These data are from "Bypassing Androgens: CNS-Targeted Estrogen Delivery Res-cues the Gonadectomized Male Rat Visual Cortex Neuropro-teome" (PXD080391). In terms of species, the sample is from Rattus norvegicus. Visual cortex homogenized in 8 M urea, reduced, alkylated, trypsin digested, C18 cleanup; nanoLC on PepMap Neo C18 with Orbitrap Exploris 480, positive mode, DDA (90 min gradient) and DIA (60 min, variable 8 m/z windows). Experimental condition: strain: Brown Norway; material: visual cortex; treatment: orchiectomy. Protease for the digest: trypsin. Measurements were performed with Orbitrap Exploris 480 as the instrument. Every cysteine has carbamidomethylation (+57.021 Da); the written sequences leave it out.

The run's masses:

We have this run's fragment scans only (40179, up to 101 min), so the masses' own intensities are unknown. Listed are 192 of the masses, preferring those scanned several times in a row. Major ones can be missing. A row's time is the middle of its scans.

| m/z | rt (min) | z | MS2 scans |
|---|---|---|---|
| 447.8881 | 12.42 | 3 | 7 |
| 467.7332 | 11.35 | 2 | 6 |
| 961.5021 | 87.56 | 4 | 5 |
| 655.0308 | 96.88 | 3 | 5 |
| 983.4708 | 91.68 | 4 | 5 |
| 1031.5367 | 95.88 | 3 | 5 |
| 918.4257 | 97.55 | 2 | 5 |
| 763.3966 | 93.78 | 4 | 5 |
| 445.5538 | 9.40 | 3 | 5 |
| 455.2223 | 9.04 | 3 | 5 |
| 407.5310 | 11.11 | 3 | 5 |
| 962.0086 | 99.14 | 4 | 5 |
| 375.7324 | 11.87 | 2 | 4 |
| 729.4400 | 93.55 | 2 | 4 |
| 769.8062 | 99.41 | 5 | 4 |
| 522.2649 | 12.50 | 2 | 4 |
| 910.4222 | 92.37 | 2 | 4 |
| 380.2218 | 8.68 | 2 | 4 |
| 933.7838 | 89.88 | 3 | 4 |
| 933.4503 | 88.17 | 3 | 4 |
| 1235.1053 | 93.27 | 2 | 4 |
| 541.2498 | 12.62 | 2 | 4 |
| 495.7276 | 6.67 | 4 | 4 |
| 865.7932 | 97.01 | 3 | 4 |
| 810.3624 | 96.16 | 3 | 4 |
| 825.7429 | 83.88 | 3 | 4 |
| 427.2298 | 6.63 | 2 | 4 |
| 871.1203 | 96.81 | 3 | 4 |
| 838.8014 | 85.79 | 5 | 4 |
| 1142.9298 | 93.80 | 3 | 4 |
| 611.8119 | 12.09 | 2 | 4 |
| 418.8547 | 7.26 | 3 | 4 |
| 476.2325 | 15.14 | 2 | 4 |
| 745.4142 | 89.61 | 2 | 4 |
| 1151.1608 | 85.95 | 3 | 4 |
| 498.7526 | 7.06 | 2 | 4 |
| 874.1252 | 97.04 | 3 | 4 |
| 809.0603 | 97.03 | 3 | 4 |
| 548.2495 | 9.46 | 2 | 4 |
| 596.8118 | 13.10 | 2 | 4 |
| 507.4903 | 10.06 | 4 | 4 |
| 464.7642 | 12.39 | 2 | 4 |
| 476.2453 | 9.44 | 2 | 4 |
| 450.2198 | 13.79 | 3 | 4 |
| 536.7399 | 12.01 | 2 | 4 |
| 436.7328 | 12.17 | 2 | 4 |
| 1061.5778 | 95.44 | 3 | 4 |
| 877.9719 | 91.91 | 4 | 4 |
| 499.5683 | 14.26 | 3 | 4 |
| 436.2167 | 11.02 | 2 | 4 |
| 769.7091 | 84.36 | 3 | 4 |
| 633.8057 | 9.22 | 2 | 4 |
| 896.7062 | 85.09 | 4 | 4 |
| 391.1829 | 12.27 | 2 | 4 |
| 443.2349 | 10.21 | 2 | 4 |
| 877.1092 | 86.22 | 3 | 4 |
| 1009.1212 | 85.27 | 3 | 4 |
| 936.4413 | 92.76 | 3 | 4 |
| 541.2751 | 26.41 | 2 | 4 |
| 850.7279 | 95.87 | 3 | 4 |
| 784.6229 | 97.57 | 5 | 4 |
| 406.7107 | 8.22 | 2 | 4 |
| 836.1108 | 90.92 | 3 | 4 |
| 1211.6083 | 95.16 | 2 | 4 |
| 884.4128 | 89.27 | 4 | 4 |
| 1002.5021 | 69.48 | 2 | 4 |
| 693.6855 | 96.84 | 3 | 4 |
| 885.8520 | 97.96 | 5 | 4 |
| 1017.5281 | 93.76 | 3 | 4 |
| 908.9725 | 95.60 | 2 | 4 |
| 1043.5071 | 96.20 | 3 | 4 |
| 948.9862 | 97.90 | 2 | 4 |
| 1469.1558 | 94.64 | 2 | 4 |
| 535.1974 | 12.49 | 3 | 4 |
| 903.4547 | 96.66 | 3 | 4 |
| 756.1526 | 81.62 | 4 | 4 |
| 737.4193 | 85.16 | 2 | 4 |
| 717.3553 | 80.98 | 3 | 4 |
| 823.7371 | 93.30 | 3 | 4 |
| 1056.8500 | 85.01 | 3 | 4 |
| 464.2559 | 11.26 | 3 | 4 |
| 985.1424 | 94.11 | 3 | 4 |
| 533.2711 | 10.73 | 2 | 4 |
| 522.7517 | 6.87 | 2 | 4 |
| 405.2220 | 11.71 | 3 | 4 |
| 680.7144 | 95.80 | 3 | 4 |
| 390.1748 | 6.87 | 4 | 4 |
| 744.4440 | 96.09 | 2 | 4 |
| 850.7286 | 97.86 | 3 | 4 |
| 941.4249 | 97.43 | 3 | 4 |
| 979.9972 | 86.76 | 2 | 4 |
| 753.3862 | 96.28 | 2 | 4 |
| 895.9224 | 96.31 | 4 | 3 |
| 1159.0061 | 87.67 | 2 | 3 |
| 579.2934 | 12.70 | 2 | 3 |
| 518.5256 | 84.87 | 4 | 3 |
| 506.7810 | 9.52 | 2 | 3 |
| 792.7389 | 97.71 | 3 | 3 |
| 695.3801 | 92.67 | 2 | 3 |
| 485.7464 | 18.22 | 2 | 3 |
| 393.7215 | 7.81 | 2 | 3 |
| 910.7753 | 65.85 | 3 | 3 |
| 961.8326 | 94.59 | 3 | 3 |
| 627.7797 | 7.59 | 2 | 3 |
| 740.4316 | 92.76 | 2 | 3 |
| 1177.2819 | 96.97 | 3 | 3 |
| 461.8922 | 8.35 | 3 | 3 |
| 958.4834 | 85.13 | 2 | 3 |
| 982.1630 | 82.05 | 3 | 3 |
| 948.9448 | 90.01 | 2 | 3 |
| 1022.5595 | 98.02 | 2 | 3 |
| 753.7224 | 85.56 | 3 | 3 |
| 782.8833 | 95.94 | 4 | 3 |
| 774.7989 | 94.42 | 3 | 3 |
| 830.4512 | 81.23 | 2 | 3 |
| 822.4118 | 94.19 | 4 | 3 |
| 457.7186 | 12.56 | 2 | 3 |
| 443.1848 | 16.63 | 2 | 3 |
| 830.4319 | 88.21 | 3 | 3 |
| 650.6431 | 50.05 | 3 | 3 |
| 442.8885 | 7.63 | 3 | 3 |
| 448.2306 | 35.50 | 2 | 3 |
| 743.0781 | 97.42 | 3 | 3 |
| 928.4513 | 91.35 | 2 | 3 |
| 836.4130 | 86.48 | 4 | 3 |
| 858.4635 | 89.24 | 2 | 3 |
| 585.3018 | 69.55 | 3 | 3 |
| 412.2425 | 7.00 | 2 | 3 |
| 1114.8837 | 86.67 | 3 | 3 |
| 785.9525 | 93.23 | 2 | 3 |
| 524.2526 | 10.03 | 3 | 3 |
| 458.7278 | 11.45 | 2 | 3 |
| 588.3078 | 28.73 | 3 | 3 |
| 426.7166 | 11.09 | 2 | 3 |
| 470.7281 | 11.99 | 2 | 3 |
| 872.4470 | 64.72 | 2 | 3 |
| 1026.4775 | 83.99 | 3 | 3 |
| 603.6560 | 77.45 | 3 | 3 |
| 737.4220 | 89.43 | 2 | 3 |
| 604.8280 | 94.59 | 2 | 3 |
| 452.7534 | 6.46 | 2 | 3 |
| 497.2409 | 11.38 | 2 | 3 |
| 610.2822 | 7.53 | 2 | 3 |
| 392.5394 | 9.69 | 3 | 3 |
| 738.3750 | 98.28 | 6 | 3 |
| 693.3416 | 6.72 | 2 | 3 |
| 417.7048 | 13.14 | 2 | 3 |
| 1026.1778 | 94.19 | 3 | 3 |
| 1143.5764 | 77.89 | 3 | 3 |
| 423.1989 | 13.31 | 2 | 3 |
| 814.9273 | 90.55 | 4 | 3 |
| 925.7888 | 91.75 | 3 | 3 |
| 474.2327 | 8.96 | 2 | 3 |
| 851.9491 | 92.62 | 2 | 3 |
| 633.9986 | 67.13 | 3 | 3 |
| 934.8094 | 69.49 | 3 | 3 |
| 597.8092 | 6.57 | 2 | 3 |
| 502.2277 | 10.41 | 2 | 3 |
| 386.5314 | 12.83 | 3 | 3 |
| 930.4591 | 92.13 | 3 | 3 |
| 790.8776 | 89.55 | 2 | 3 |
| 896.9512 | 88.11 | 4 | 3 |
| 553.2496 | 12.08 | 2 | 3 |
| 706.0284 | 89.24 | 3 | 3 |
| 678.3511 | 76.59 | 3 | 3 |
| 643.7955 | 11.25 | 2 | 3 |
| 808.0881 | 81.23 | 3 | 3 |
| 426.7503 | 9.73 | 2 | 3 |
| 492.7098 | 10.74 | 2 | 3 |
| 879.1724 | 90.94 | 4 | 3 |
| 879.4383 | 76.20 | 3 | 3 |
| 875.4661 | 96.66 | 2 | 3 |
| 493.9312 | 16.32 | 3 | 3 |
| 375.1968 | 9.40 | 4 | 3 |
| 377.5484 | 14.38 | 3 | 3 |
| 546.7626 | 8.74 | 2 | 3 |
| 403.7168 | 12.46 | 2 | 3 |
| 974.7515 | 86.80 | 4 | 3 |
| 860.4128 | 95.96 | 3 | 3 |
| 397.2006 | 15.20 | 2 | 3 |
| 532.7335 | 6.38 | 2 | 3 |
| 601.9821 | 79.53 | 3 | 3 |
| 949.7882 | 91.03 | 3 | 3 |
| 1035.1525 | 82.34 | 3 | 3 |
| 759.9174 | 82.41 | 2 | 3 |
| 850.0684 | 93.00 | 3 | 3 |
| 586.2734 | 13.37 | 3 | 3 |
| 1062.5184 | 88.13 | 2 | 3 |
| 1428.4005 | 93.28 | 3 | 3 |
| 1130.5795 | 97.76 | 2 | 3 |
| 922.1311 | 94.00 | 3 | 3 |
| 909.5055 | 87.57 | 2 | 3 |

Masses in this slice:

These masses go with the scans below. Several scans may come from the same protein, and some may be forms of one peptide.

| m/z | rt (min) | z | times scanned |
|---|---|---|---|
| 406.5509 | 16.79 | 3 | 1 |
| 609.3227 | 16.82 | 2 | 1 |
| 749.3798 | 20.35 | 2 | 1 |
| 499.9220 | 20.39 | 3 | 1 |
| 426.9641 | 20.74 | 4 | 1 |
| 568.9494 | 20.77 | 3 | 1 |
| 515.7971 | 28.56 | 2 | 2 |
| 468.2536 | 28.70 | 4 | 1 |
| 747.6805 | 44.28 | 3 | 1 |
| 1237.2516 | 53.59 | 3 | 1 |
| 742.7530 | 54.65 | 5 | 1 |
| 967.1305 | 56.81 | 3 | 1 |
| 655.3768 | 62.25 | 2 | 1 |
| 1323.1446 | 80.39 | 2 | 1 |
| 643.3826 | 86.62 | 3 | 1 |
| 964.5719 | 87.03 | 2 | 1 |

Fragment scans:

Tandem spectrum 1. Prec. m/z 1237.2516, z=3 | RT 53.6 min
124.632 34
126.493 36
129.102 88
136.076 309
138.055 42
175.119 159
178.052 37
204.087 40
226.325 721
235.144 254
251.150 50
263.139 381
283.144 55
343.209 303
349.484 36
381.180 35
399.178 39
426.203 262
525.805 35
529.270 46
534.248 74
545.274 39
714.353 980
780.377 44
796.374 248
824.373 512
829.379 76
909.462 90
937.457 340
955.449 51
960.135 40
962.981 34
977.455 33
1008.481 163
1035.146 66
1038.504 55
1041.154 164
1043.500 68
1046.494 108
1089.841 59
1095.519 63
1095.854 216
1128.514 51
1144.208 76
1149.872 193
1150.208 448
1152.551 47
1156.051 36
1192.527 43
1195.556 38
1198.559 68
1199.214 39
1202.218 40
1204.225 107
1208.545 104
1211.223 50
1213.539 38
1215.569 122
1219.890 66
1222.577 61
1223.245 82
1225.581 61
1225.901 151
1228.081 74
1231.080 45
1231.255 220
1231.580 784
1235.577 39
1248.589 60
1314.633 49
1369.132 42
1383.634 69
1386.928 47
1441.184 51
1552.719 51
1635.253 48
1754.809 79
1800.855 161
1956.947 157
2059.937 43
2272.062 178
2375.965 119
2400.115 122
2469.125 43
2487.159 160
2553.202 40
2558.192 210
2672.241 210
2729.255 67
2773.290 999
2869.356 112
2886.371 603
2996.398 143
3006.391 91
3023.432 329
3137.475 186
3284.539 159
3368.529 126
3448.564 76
Peak assignments:
y_28	2773.29
y_7	714.35
p-NH3+++	1231.58
y_29	2886.37
b_6	824.37
y_33+++ M+1	1150.21
b_2	263.14
b_7	937.46
y_30	3023.43
immonium Y	136.08
y_3	343.21
b_3	426.20
a_2	235.14
a_6	796.37
p-H2O+++	1231.26
y_26	2558.19
y_27	2672.24
y_33+++	1149.87
y_31	3137.48
y_23	2272.06
y_20	1800.86
y_25	2487.16
y_1	175.12
y_32	3284.54
y_21	1956.95
b_28	2996.40
y_24	2400.12
y_13	1215.57
y_29-NH3	2869.36
y_34+++	1204.23
y_30-NH3	3006.39
a_7	909.46
y_8	829.38
y_22++	1043.50
b_21++	1198.56
b_19-H2O++	1095.52
b_8	1038.50
b_15++	955.45
b_27++	1441.18
int. HI	251.15
y_14	1314.63
b_9	1152.55
y_5	529.27
y_17++	780.38
y_25-NH3++	1235.58
int. FNH	399.18
Peptide: VYYFNHITNASQWERPSGGSTVGGGSKN[Deamidated]GQGEPAR
Confidence in the match: 99%

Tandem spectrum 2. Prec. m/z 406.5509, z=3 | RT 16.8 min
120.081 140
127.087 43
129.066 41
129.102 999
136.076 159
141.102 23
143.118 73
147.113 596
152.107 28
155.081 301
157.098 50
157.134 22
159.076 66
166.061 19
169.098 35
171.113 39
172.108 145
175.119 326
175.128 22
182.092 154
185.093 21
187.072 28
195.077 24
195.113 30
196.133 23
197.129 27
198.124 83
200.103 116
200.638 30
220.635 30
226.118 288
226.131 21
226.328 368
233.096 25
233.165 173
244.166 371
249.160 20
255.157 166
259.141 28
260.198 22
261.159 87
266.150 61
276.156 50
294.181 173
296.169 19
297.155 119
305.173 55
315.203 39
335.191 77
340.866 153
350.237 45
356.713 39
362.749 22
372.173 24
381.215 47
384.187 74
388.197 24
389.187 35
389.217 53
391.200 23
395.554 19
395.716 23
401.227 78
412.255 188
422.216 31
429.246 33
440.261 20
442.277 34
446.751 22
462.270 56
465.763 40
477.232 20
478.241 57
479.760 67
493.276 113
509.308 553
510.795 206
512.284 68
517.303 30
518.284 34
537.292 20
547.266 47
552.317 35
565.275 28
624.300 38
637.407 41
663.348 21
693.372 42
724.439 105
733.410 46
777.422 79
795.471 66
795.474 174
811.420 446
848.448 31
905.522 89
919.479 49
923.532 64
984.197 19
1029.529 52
Peak assignments:
y_1-H2O	129.10
y_1	147.11
a_2	143.12
y_9-H2O	1029.53
y_2	276.16
y_8	919.48
y_6	733.41
b_2	171.11
y_4	518.28
y_7	848.45
Peptide: VAQADSKIEEK
Confidence in the match: 90%
Probably co-isolated: QAPQASKPPAPK [z=3] - b_2 200.10, y_2 244.17, b_3 297.16, y_3 315.20, y_4 412.26, y_5 509.31, y_6 637.41, y_7 724.44, y_8 795.47, y_9 923.53

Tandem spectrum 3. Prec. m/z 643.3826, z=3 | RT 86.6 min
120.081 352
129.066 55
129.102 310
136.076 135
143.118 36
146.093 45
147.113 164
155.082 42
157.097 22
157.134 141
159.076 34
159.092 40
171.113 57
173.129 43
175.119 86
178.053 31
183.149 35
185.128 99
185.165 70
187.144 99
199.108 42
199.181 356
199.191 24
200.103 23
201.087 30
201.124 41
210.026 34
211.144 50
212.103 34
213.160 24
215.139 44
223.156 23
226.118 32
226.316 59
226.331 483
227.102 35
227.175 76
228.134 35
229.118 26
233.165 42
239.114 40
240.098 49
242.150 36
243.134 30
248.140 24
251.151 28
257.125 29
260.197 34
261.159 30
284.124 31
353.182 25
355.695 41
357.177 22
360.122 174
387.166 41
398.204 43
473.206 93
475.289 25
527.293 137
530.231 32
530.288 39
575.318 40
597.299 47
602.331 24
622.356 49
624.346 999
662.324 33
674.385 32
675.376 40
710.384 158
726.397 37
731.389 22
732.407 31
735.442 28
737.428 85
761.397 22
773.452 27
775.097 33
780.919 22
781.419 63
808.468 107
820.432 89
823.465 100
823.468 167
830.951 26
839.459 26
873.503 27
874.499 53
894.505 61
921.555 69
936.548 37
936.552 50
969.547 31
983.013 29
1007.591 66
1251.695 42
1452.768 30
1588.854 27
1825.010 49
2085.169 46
Peak assignments:
y_6	624.35
b_8	710.38
a_2	157.13
y_5	527.29
y_8	808.47
b_2	185.13
y_1	175.12
y_7	737.43
y_9	921.56
b_11	1007.59
b_9	781.42
b_10	894.51
int. PTAQ	398.20
int. GAL	242.15
int. QAG	257.13
y_16++	773.45
int. PPAS	353.18
int. AGA	200.10
Peptide: ALPTAQAGALLLALPPASPR
Confidence in the match: 99%

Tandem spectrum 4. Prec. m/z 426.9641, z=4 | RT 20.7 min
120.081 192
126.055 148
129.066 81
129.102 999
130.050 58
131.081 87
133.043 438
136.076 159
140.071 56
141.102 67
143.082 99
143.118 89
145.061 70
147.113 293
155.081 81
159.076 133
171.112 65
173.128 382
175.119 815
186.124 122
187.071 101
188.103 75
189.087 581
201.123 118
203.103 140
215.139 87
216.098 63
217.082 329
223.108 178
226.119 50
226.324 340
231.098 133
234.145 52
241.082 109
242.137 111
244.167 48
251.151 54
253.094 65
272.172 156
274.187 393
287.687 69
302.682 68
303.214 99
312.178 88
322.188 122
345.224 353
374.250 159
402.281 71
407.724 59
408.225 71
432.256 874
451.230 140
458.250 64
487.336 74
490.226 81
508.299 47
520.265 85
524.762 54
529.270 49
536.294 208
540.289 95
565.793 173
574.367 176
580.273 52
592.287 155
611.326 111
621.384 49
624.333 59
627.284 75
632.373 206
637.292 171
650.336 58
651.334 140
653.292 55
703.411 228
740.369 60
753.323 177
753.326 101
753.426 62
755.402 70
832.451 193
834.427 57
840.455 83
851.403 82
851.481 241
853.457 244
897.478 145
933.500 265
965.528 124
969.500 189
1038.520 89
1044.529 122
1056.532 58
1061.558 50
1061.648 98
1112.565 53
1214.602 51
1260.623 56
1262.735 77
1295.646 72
Peak assignments:
y_4	432.26
y_1	175.12
a_2	189.09
immonium C(cam)	133.04
y_2	274.19
y_3	345.22
b_2	217.08
b_10	969.50
b_13++	637.29
y_5	592.29
b_11-H2O	1038.52
b_11	1056.53
Peptide: SEGKKPGIGDSGCSAVR
Confidence in the match: 99%
Probably co-isolated: NTETEESLAKR [z=3] - b_2 216.10, y_2 303.21, y_3 374.25, y_4 487.34, y_5 574.37, y_6 703.41, y_7 832.45, y_8 933.50

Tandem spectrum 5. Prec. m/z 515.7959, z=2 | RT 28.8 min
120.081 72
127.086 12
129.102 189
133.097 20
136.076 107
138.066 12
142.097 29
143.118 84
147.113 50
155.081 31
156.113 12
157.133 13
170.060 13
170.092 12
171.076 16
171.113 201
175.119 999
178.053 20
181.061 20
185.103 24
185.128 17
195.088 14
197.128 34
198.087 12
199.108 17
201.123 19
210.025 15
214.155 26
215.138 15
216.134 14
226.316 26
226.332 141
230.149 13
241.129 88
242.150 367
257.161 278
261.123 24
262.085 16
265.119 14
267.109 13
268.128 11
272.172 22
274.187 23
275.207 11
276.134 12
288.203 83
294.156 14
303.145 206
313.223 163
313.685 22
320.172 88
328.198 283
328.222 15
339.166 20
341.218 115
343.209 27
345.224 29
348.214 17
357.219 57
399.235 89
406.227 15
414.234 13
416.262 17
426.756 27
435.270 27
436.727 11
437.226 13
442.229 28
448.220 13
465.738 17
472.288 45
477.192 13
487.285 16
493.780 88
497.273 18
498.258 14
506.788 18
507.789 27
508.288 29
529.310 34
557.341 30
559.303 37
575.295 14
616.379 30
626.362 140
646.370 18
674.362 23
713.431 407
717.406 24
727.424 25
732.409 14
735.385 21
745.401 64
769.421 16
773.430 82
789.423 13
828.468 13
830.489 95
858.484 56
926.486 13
Peak assignments:
y_1	175.12
y_6	626.36
b_2-NH3	241.13
y_7	773.43
immonium F	120.08
y_4	472.29
b_5	559.30
y_5	529.31
y_6++	313.69
p-H2O++	506.79
Peptide: TRFPGPVTR
Confidence in the match: 85%

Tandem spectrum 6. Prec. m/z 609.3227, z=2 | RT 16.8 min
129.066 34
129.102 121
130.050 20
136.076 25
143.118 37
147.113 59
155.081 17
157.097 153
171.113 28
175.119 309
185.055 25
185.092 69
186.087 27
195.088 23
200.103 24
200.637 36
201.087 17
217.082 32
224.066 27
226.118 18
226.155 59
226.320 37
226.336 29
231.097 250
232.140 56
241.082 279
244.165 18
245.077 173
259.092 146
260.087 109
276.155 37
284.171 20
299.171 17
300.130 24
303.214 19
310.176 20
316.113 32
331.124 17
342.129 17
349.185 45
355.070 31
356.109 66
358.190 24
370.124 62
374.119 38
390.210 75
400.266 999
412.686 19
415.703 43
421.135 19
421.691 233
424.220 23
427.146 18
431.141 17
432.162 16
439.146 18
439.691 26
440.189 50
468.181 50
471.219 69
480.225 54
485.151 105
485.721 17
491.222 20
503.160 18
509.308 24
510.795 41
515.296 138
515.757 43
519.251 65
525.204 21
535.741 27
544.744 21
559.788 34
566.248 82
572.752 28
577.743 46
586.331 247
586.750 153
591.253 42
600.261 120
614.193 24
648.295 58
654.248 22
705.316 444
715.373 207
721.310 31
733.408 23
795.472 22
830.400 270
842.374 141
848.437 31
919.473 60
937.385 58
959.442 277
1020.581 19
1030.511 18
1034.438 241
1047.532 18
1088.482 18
The same neutral mass as scan 2, at another charge and at about the same time. Shared peaks include scan 2's b_2, y_1, y_2, y_6, y_7 and y_8.
Peak assignments:
y_1-H2O	129.10
y_8	919.47
y_1	147.11
y_9-NH3++	515.76
a_2	143.12
y_2	276.16
y_10++	559.79
y_7	848.44
b_2	171.11
y_6	733.41
y_9-NH3	1030.51
y_9	1047.53
b_3	299.17
Peptide: VAQADSKIEEK
Confidence in the match: 90%

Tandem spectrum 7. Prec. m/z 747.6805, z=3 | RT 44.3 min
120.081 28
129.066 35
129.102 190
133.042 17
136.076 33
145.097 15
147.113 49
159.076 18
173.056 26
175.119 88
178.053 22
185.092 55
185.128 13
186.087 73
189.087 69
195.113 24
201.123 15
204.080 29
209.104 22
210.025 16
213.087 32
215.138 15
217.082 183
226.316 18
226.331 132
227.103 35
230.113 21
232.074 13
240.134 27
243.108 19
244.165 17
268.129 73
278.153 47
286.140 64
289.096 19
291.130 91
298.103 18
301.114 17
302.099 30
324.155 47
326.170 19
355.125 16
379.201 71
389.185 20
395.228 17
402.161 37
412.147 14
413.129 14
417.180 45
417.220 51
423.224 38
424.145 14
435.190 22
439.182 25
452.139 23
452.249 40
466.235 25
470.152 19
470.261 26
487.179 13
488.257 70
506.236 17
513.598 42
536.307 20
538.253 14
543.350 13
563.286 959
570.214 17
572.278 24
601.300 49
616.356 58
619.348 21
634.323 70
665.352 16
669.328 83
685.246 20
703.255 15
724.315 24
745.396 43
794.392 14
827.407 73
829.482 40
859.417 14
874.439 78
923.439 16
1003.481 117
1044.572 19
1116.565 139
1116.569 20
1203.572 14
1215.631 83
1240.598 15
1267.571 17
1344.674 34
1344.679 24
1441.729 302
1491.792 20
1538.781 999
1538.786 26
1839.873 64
Peak assignments:
y_14	1538.78
y_13	1441.73
b_2	217.08
y_10	1116.57
y_9	1003.48
y_1	175.12
y_11	1215.63
y_8	874.44
int. GQ	186.09
y_15++	827.41
y_5	488.26
a_2	189.09
y_17	1839.87
y_6	616.36
int. DP-CO	185.09
y_4	417.22
int. PPE	324.16
y_7	745.40
int. PPEV	423.22
b_4	402.16
int. PE	227.10
int. AG	129.07
y_12	1344.67
int. DP	213.09
int. GED	302.10
int. DG	173.06
int. EDPP	439.18
int. PP	195.11
int. PPEVL	536.31
b_7-H2O	685.25
int. PEV	326.17
int. GQG	243.11
int. DGQ	301.11
b_6-H2O	570.21
int. PPEVLE	665.35
b_7	703.26
Peptide: TDGQGEDPPEVLEEEKAGNAR
Confidence in the match: 99%

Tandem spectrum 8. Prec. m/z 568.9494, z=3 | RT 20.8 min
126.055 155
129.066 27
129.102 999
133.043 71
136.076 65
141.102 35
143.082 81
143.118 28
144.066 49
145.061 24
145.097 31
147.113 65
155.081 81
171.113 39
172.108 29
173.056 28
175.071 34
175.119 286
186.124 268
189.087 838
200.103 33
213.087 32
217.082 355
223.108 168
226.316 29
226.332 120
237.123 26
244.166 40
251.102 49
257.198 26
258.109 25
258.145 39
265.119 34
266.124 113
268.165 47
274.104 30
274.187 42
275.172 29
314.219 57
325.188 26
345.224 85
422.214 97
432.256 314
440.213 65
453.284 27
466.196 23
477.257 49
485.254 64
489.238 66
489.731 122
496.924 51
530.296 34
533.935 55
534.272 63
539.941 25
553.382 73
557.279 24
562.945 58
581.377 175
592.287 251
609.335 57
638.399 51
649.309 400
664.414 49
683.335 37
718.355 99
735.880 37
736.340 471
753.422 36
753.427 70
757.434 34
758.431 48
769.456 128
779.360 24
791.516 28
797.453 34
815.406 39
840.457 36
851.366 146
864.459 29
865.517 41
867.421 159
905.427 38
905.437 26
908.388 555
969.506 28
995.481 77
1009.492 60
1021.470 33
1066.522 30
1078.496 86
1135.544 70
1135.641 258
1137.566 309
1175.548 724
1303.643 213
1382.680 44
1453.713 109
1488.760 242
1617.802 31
The same neutral mass as scan 4, in a different charge state and at about the same time. Shared peaks include that scan's b_2, b_10, y_1, y_2, y_3, y_4 and y_5.
Peak assignments:
a_2	189.09
y_12	1175.55
y_9	908.39
y_7	736.34
y_6	649.31
b_2	217.08
y_4	432.26
y_1	175.12
int. GK	186.12
y_5	592.29
y_15	1488.76
y_13	1303.64
y_8	851.37
a_8	769.46
y_11	1078.50
y_3	345.22
int. PG	155.08
immonium C(cam)	133.04
int. PGIGD	440.21
b_10++	485.25
p-H2O+++	562.95
b_6-H2O	609.34
int. GKK	314.22
y_15+++	496.92
int. PGI	268.17
y_2	274.19
int. SAV	258.15
int. GI	171.11
y_15-H2O++	735.88
b_5	530.30
b_8	797.45
y_10	1021.47
y_16	1617.80
b_3	274.10
int. GD	173.06
int. GI-CO	143.12
b_10	969.51
int. KK	257.20
int. PGIG	325.19
y_16+++	539.94
b_12++	557.28
int. SG	145.06
Peptide: SEGKKPGIGDSGCSAVR
Confidence in the match: 99%

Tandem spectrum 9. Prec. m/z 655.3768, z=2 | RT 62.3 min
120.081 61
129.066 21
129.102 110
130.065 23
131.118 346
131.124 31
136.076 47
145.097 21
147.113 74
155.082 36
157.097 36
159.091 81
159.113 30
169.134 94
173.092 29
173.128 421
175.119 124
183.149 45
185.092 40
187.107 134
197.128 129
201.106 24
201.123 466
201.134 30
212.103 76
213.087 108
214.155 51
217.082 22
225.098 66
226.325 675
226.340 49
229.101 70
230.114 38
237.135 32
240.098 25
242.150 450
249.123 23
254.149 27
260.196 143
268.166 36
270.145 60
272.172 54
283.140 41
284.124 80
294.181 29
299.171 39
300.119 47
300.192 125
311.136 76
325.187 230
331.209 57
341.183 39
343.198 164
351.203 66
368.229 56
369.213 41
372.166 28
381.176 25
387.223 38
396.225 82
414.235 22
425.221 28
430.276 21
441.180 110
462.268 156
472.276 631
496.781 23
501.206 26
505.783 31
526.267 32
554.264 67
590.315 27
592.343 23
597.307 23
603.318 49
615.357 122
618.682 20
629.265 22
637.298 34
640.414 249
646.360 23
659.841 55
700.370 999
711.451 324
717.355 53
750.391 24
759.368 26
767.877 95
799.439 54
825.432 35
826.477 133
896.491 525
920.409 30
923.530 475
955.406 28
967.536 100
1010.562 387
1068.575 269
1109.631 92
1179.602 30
Peak assignments:
y_9	923.53
b_2	201.12
a_2	173.13
y_10	1010.56
y_7	711.45
y_6	640.41
y_9++	462.27
y_8	826.48
b_3	300.19
y_1	175.12
y_11	1109.63
int. PDA	284.12
y_3	331.21
int. SPD	300.12
b_4-H2O	369.21
b_4	387.22
y_10++	505.78
int. PDAP	381.18
y_10-H2O++	496.78
y_4	430.28
Peptide: SLVSPDAPLVGVR
Confidence in the match: 99%

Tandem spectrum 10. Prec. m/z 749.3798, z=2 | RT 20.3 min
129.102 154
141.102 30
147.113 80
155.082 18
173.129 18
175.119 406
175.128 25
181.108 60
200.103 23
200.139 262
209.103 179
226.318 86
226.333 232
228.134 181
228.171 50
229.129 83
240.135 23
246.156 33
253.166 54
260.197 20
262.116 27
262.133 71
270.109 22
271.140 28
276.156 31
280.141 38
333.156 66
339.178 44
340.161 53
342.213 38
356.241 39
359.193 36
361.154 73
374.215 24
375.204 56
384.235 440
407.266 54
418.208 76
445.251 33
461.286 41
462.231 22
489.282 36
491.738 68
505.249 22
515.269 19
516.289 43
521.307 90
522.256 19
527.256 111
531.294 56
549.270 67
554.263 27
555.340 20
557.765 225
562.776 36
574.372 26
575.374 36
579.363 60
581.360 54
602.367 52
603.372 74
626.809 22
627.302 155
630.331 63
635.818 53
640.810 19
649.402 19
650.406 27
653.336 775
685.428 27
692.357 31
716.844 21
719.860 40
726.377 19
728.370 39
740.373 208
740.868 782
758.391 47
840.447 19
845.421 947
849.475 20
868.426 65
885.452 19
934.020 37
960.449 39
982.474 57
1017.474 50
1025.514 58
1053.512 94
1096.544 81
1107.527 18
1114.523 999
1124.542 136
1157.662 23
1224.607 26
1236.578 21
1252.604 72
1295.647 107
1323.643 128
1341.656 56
Peak assignments:
y_11	1114.52
y_8	845.42
p-NH3++	740.87
b_6	653.34
b_3	384.24
y_1	175.12
a_2	200.14
y_11++	557.77
b_7	740.37
b_2	228.13
y_12-NH3++	627.30
b_11	1124.54
b_13	1323.64
b_10++	527.26
a_13	1295.65
b_10	1053.51
y_2-NH3	229.13
a_11	1096.54
b_12	1252.60
b_9++	491.74
b_8	868.43
y_6	630.33
a_10	1025.51
b_9	982.47
y_12++	635.82
y_10	1017.47
y_7	758.39
y_5	516.29
a_3	356.24
y_9	960.45
b_11++	562.78
y_4	445.25
y_2	246.16
y_13++	692.36
int. AAQ	271.14
b_11-NH3++	554.26
a_12	1224.61
y_3	374.22
int. AQ	200.10
b_12++	626.81
int. PGD	270.11
int. PG	155.08
b_11-NH3	1107.53
Peptide: NLRPGDSQNAAQAR
Confidence in the match: 99%

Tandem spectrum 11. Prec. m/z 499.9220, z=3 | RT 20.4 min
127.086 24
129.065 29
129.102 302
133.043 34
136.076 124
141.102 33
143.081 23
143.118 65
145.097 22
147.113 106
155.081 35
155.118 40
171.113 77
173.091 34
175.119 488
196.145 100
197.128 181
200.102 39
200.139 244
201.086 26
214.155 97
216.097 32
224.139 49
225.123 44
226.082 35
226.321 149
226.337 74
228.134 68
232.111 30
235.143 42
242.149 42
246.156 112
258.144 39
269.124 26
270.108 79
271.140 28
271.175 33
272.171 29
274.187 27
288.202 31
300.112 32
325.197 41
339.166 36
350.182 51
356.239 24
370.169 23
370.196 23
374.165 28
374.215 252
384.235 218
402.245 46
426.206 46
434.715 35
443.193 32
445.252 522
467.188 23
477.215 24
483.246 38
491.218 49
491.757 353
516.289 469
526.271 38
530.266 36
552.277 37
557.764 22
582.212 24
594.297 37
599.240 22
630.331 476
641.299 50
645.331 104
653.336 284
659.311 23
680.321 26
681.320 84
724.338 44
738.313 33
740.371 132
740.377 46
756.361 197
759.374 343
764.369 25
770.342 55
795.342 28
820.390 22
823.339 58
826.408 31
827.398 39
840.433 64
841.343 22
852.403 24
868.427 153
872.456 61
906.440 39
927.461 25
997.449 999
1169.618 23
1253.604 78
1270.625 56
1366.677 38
The same neutral mass as scan 10, at another charge and at about the same time. Shared peaks include scan 10's b_8, y_1, y_2, y_3, y_4, y_5, y_6 and y_11++.
Peak assignments:
y_4	445.25
y_1	175.12
y_6	630.33
y_5	516.29
b_6	653.34
y_3	374.22
a_2	200.14
b_3	384.24
b_8	868.43
b_7	740.37
y_2	246.16
int. PGD	270.11
y_12-NH3	1253.60
b_2	228.13
a_8	840.43
y_12	1270.63
b_8-NH3++	426.21
int. AQ	200.10
y_13-NH3	1366.68
b_8++	434.72
int. PG	155.08
int. SQ	216.10
int. AAQ	271.14
int. PG-CO	127.09
a_3	356.24
int. AA	143.08
y_11++	557.76
int. PGDSQN	599.24
Peptide: NLRPGDSQNAAQAR
Confidence in the match: 99%
Probably co-isolated: QLNENQVR [z=2] - b_2 242.15, y_2 274.19, y_3 402.25, y_5 645.33, y_6 759.37, b_7 826.41, y_7 872.46

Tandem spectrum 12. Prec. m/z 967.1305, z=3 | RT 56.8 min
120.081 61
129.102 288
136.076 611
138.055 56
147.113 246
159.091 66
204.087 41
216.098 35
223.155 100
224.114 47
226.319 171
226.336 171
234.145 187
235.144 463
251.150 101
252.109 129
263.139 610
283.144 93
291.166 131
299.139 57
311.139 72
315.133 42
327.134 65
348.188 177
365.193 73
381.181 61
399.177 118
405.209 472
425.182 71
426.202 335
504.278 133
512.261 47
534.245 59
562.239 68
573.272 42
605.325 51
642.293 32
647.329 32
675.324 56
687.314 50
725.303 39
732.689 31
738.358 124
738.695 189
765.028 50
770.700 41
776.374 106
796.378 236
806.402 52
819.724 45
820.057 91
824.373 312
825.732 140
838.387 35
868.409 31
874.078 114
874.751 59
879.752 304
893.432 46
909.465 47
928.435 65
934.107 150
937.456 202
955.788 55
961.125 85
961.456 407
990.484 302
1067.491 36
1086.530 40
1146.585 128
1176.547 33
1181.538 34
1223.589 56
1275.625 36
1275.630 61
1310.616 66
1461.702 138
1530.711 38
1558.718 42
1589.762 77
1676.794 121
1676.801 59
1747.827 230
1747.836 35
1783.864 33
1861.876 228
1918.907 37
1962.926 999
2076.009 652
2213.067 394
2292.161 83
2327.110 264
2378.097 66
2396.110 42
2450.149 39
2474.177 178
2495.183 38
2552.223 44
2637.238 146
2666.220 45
Against scan 1, this peptide measures about 810.36 Da lighter. The peaks in common include that scan's b_2, b_3, b_6 and b_7. Moved by the same mass: that scan's y_13 to 405.21 (y_5 here), y_14 to 504.28 (y_6 here), y_20 to 990.48 (y_12 here), y_21 to 1146.59 (y_13 here), y_23 to 1461.70 (y_15 here).
Peak assignments:
y_20	1962.93
y_21	2076.01
immonium Y	136.08
b_2	263.14
y_5	405.21
a_2	235.14
p-NH3+++	961.46
y_22	2213.07
b_3	426.20
b_6	824.37
y_25+++	879.75
y_12	990.48
y_1-H2O	129.10
y_23	2327.11
y_1	147.11
a_6	796.38
y_19	1861.88
b_7	937.46
y_2	234.15
y_24	2474.18
y_4	348.19
y_26+++	934.11
y_25	2637.24
y_15	1461.70
y_6	504.28
y_3	291.17
int. NH	252.11
y_13	1146.59
int. FNH	399.18
int. HI	251.15
int. HI-CO	223.16
int. YF-CO	283.14
p-H2O+++	961.13
y_16	1589.76
int. NHI	365.19
int. YF	311.14
int. YFN	425.18
int. YFNH	562.24
immonium W	159.09
b_11	1310.62
b_21-H2O	2378.10
int. YY	327.13
immonium F	120.08
y_14	1275.63
y_17	1676.80
int. YY-CO	299.14
b_10	1223.59
y_8-NH3	675.32
y_10	806.40
y_7	605.33
b_5	687.31
int. FNHI	512.26
a_7	909.47
int. NH-CO	224.11
y_11	893.43
b_25	2666.22
b_4	573.27
b_21	2396.11
b_22	2495.18
b_18-NH3++	1067.49
int. TN	216.10
y_18	1747.84
Peptide: VYYFNHITNASQWERPSGGSTVGGGSK
Confidence in the match: 99%

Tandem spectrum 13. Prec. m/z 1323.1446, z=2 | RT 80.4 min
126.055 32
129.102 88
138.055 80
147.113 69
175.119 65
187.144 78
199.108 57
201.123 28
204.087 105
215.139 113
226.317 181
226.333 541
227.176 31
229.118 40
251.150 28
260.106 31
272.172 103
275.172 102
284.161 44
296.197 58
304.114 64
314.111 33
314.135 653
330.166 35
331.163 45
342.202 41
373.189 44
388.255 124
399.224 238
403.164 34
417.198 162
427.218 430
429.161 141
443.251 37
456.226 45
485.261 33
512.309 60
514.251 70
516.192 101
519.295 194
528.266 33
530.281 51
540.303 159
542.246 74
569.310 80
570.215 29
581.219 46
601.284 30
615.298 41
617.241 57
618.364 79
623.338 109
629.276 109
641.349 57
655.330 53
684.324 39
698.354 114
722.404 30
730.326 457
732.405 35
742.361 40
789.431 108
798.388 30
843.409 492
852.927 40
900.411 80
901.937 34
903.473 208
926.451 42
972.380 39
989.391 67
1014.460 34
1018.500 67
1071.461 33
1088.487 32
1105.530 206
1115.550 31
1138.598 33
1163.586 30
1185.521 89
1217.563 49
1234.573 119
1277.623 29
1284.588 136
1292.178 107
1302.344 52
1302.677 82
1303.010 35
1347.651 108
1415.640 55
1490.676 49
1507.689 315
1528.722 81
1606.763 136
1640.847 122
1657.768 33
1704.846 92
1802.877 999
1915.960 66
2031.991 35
Peak assignments:
y_16	1802.88
int. DPT	314.14
b_8	843.41
b_7	730.33
int. PTDI	427.22
y_13	1507.69
y_8	903.47
y_10	1105.53
y_4	519.30
b_4	417.20
int. DPTD	429.16
y_14	1606.76
y_3	388.26
y_11	1234.57
int. PVVCLE	698.35
b_2	215.14
int. PTDIPV	623.34
y_7	789.43
y_12	1347.65
y_2	275.17
y_1-H2O	129.10
int. PVVCL	569.31
y_5	618.36
a_2	187.14
b_5	514.25
y_1	147.11
y_9	1018.50
y_17	1915.96
int. TSD	304.11
int. PVV	296.20
int. PT	199.11
int. PVVC	456.23
b_3-H2O	284.16
int. VCL	373.19
b_6	615.30
int. DI	229.12
y_6	732.41
int. TDI	330.17
int. CLE	403.16
y_16++	901.94
b_11	1138.60
int. VC	260.11
int. DI-CO	201.12
Peptide: LTSDPTDIPVVCLESDNGNVMIQK
Confidence in the match: 99%

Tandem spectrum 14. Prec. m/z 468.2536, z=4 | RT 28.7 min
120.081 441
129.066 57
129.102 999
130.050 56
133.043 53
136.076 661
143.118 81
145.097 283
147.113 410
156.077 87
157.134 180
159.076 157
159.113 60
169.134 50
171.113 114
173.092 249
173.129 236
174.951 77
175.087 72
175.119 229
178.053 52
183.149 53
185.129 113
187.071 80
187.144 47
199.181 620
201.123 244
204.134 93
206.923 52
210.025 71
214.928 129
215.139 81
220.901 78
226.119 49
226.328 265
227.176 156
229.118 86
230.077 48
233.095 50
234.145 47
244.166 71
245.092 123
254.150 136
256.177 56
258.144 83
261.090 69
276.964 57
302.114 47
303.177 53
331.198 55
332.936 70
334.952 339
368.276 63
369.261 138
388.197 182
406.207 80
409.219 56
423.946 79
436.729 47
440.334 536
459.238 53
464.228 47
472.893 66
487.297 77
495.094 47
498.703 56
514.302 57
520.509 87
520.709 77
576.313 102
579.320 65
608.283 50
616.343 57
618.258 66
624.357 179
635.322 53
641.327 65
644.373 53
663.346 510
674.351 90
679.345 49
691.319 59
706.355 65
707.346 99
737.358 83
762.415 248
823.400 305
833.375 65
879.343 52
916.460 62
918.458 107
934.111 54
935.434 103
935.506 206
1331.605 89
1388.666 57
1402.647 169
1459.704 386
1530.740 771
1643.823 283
Peak assignments:
y_1-H2O	129.10
y_13	1530.74
immonium Y	136.08
a_2	199.18
y_1	147.11
y_12	1459.70
y_14	1643.82
p++	935.51
y_5	624.36
b_2	227.18
y_4	487.30
y_11	1388.67
y_3	331.20
y_2	234.15
Peptide: LILAANRDESYHRPSK
Confidence in the match: 99%

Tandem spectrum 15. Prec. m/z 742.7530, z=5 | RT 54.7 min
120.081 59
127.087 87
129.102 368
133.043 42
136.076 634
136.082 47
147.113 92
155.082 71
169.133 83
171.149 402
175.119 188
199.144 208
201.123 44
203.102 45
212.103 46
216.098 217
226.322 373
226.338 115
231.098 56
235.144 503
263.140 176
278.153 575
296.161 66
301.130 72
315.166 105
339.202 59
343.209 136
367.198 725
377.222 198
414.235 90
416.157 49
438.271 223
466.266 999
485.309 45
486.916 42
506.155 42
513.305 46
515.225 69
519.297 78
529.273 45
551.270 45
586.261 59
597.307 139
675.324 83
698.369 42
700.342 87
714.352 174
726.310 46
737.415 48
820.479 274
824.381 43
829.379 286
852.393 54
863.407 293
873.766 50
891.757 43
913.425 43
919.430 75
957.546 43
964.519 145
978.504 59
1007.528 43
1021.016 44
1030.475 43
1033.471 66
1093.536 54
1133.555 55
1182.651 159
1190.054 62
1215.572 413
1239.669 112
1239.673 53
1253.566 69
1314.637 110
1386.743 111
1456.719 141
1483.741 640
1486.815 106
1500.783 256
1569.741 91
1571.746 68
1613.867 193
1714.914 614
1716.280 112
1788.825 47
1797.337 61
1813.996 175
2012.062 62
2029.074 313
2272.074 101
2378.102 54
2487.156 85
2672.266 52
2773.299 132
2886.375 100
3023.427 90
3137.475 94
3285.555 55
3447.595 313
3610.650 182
Same neutral mass as scan 1, at another charge. Recurring here: scan 1's y_14, y_23, y_25, y_27, y_28, y_29, y_30 and y_31.
Peak assignments:
immonium Y	136.08
a_2	235.14
y_13	1215.57
y_33	3447.60
y_8	829.38
y_1	175.12
y_34	3610.65
b_2	263.14
y_7	714.35
y_3	343.21
y_28	2773.30
y_14	1314.64
int. TVGG	315.17
y_23	2272.07
y_29	2886.38
y_31	3137.48
y_30	3023.43
y_25	2487.16
b_21-NH3++	1190.05
y_34-NH3++	1797.34
immonium F	120.08
y_19++	852.39
b_21-H2O	2378.10
y_27	2672.27
y_11++	551.27
y_5	529.27
b_6	824.38
Peptide: VYYFNHITNASQWERPSGGSTVGGGSKN[Deamidated]GQGEPAR
Confidence in the match: 99%

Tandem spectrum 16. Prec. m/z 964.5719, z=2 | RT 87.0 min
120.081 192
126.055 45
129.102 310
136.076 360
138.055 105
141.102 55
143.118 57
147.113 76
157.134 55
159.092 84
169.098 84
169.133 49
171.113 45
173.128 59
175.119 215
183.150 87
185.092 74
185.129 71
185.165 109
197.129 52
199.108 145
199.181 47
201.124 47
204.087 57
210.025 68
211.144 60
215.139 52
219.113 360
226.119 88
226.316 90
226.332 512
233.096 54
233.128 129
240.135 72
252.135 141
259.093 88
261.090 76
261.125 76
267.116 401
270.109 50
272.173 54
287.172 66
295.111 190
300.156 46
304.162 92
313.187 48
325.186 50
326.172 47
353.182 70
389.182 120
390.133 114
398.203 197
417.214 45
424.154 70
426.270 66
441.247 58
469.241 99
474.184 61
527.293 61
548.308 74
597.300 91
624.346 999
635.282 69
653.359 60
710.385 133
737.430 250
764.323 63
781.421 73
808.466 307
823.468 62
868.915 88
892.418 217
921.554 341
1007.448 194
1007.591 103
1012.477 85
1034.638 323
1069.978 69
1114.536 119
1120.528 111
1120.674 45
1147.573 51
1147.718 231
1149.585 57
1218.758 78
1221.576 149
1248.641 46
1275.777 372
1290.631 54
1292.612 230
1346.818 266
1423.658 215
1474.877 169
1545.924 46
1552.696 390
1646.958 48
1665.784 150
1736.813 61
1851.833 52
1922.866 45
The same neutral mass as scan 3, at another charge and at about the same time. The peaks in common include that scan's b_9, b_11, y_1, y_5, y_6, y_7, y_8 and y_9.
Peak assignments:
y_6	624.35
y_13	1275.78
y_9	921.55
y_10	1034.64
y_8	808.47
y_14	1346.82
y_7	737.43
y_11	1147.72
y_1	175.12
int. PTAQ	398.20
y_15	1474.88
b_8	710.39
b_11	1007.59
int. PTAQA	469.24
y_12	1218.76
b_9	781.42
b_2	185.13
int. PPAS	353.18
y_5	527.29
b_7	653.36
a_2	157.13
y_2	272.17
y_17	1646.96
int. AGAL	313.19
y_16	1545.92
b_12	1120.67
Peptide: ALPTAQAGALLLALPPASPR
Confidence in the match: 99%
Probably co-isolated: YMEEMADTADAIEMATLDKEMAEER [z=3] - b_2 295.11, y_2 304.16, b_3 424.15, y_5 635.28, y_6 764.32, y_7 892.42, y_8 1007.45, y_9 1120.53, y_10 1221.58, y_11 1292.61, y_12 1423.66, y_13 1552.70, y_14 1665.78, y_15 1736.81

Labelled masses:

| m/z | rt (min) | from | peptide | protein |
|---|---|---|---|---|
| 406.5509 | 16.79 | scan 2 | VAQADSKIEEK | Reps1 |
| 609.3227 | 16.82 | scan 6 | VAQADSKIEEK | Reps1 |
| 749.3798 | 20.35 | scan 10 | NLRPGDSQNAAQAR | Irgq |
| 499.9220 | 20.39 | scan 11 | NLRPGDSQNAAQAR | Irgq |
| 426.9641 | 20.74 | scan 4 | SEGKKPGIGDSGCSAVR | Irgq |
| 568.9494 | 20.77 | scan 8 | SEGKKPGIGDSGCSAVR | Irgq |
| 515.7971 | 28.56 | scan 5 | TRFPGPVTR | Irgq |
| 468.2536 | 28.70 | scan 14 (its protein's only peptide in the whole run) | LILAANRDESYHRPSK | Tango2 (rests on one peptide) |
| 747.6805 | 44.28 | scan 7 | TDGQGEDPPEVLEEEKAGNAR | Irgq |
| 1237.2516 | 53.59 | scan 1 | VYYFNHITNASQWERPSGGSTVGGGSKN[Deamidated]GQGEPAR | Pin1 |
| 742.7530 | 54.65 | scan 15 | VYYFNHITNASQWERPSGGSTVGGGSKN[Deamidated]GQGEPAR | Pin1 |
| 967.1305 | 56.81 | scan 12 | VYYFNHITNASQWERPSGGSTVGGGSK | Pin1 |
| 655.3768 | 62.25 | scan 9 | SLVSPDAPLVGVR | Irgq |
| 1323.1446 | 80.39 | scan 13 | LTSDPTDIPVVCLESDNGNVMIQK | Lamtor5 |
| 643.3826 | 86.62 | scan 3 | ALPTAQAGALLLALPPASPR | Irgq |
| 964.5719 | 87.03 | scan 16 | ALPTAQAGALLLALPPASPR | Irgq |

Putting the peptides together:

- Scans 1, 12 and 15: 2 peptides of Peptidyl-prolyl cis-trans isomerase (Pin1, B0BNL2). These scans cover residues 22-56 of its 165 residues.
- Scans 3, 4, 5, 7, 8, 9, 10, 11 and 16: 6 peptides of Immunity-related GTPase Q (Irgq, A0ABK0M2S5). These scans cover residues 235-248, 436-469, 478-494, 529-548 and 625-633 of its 703 residues.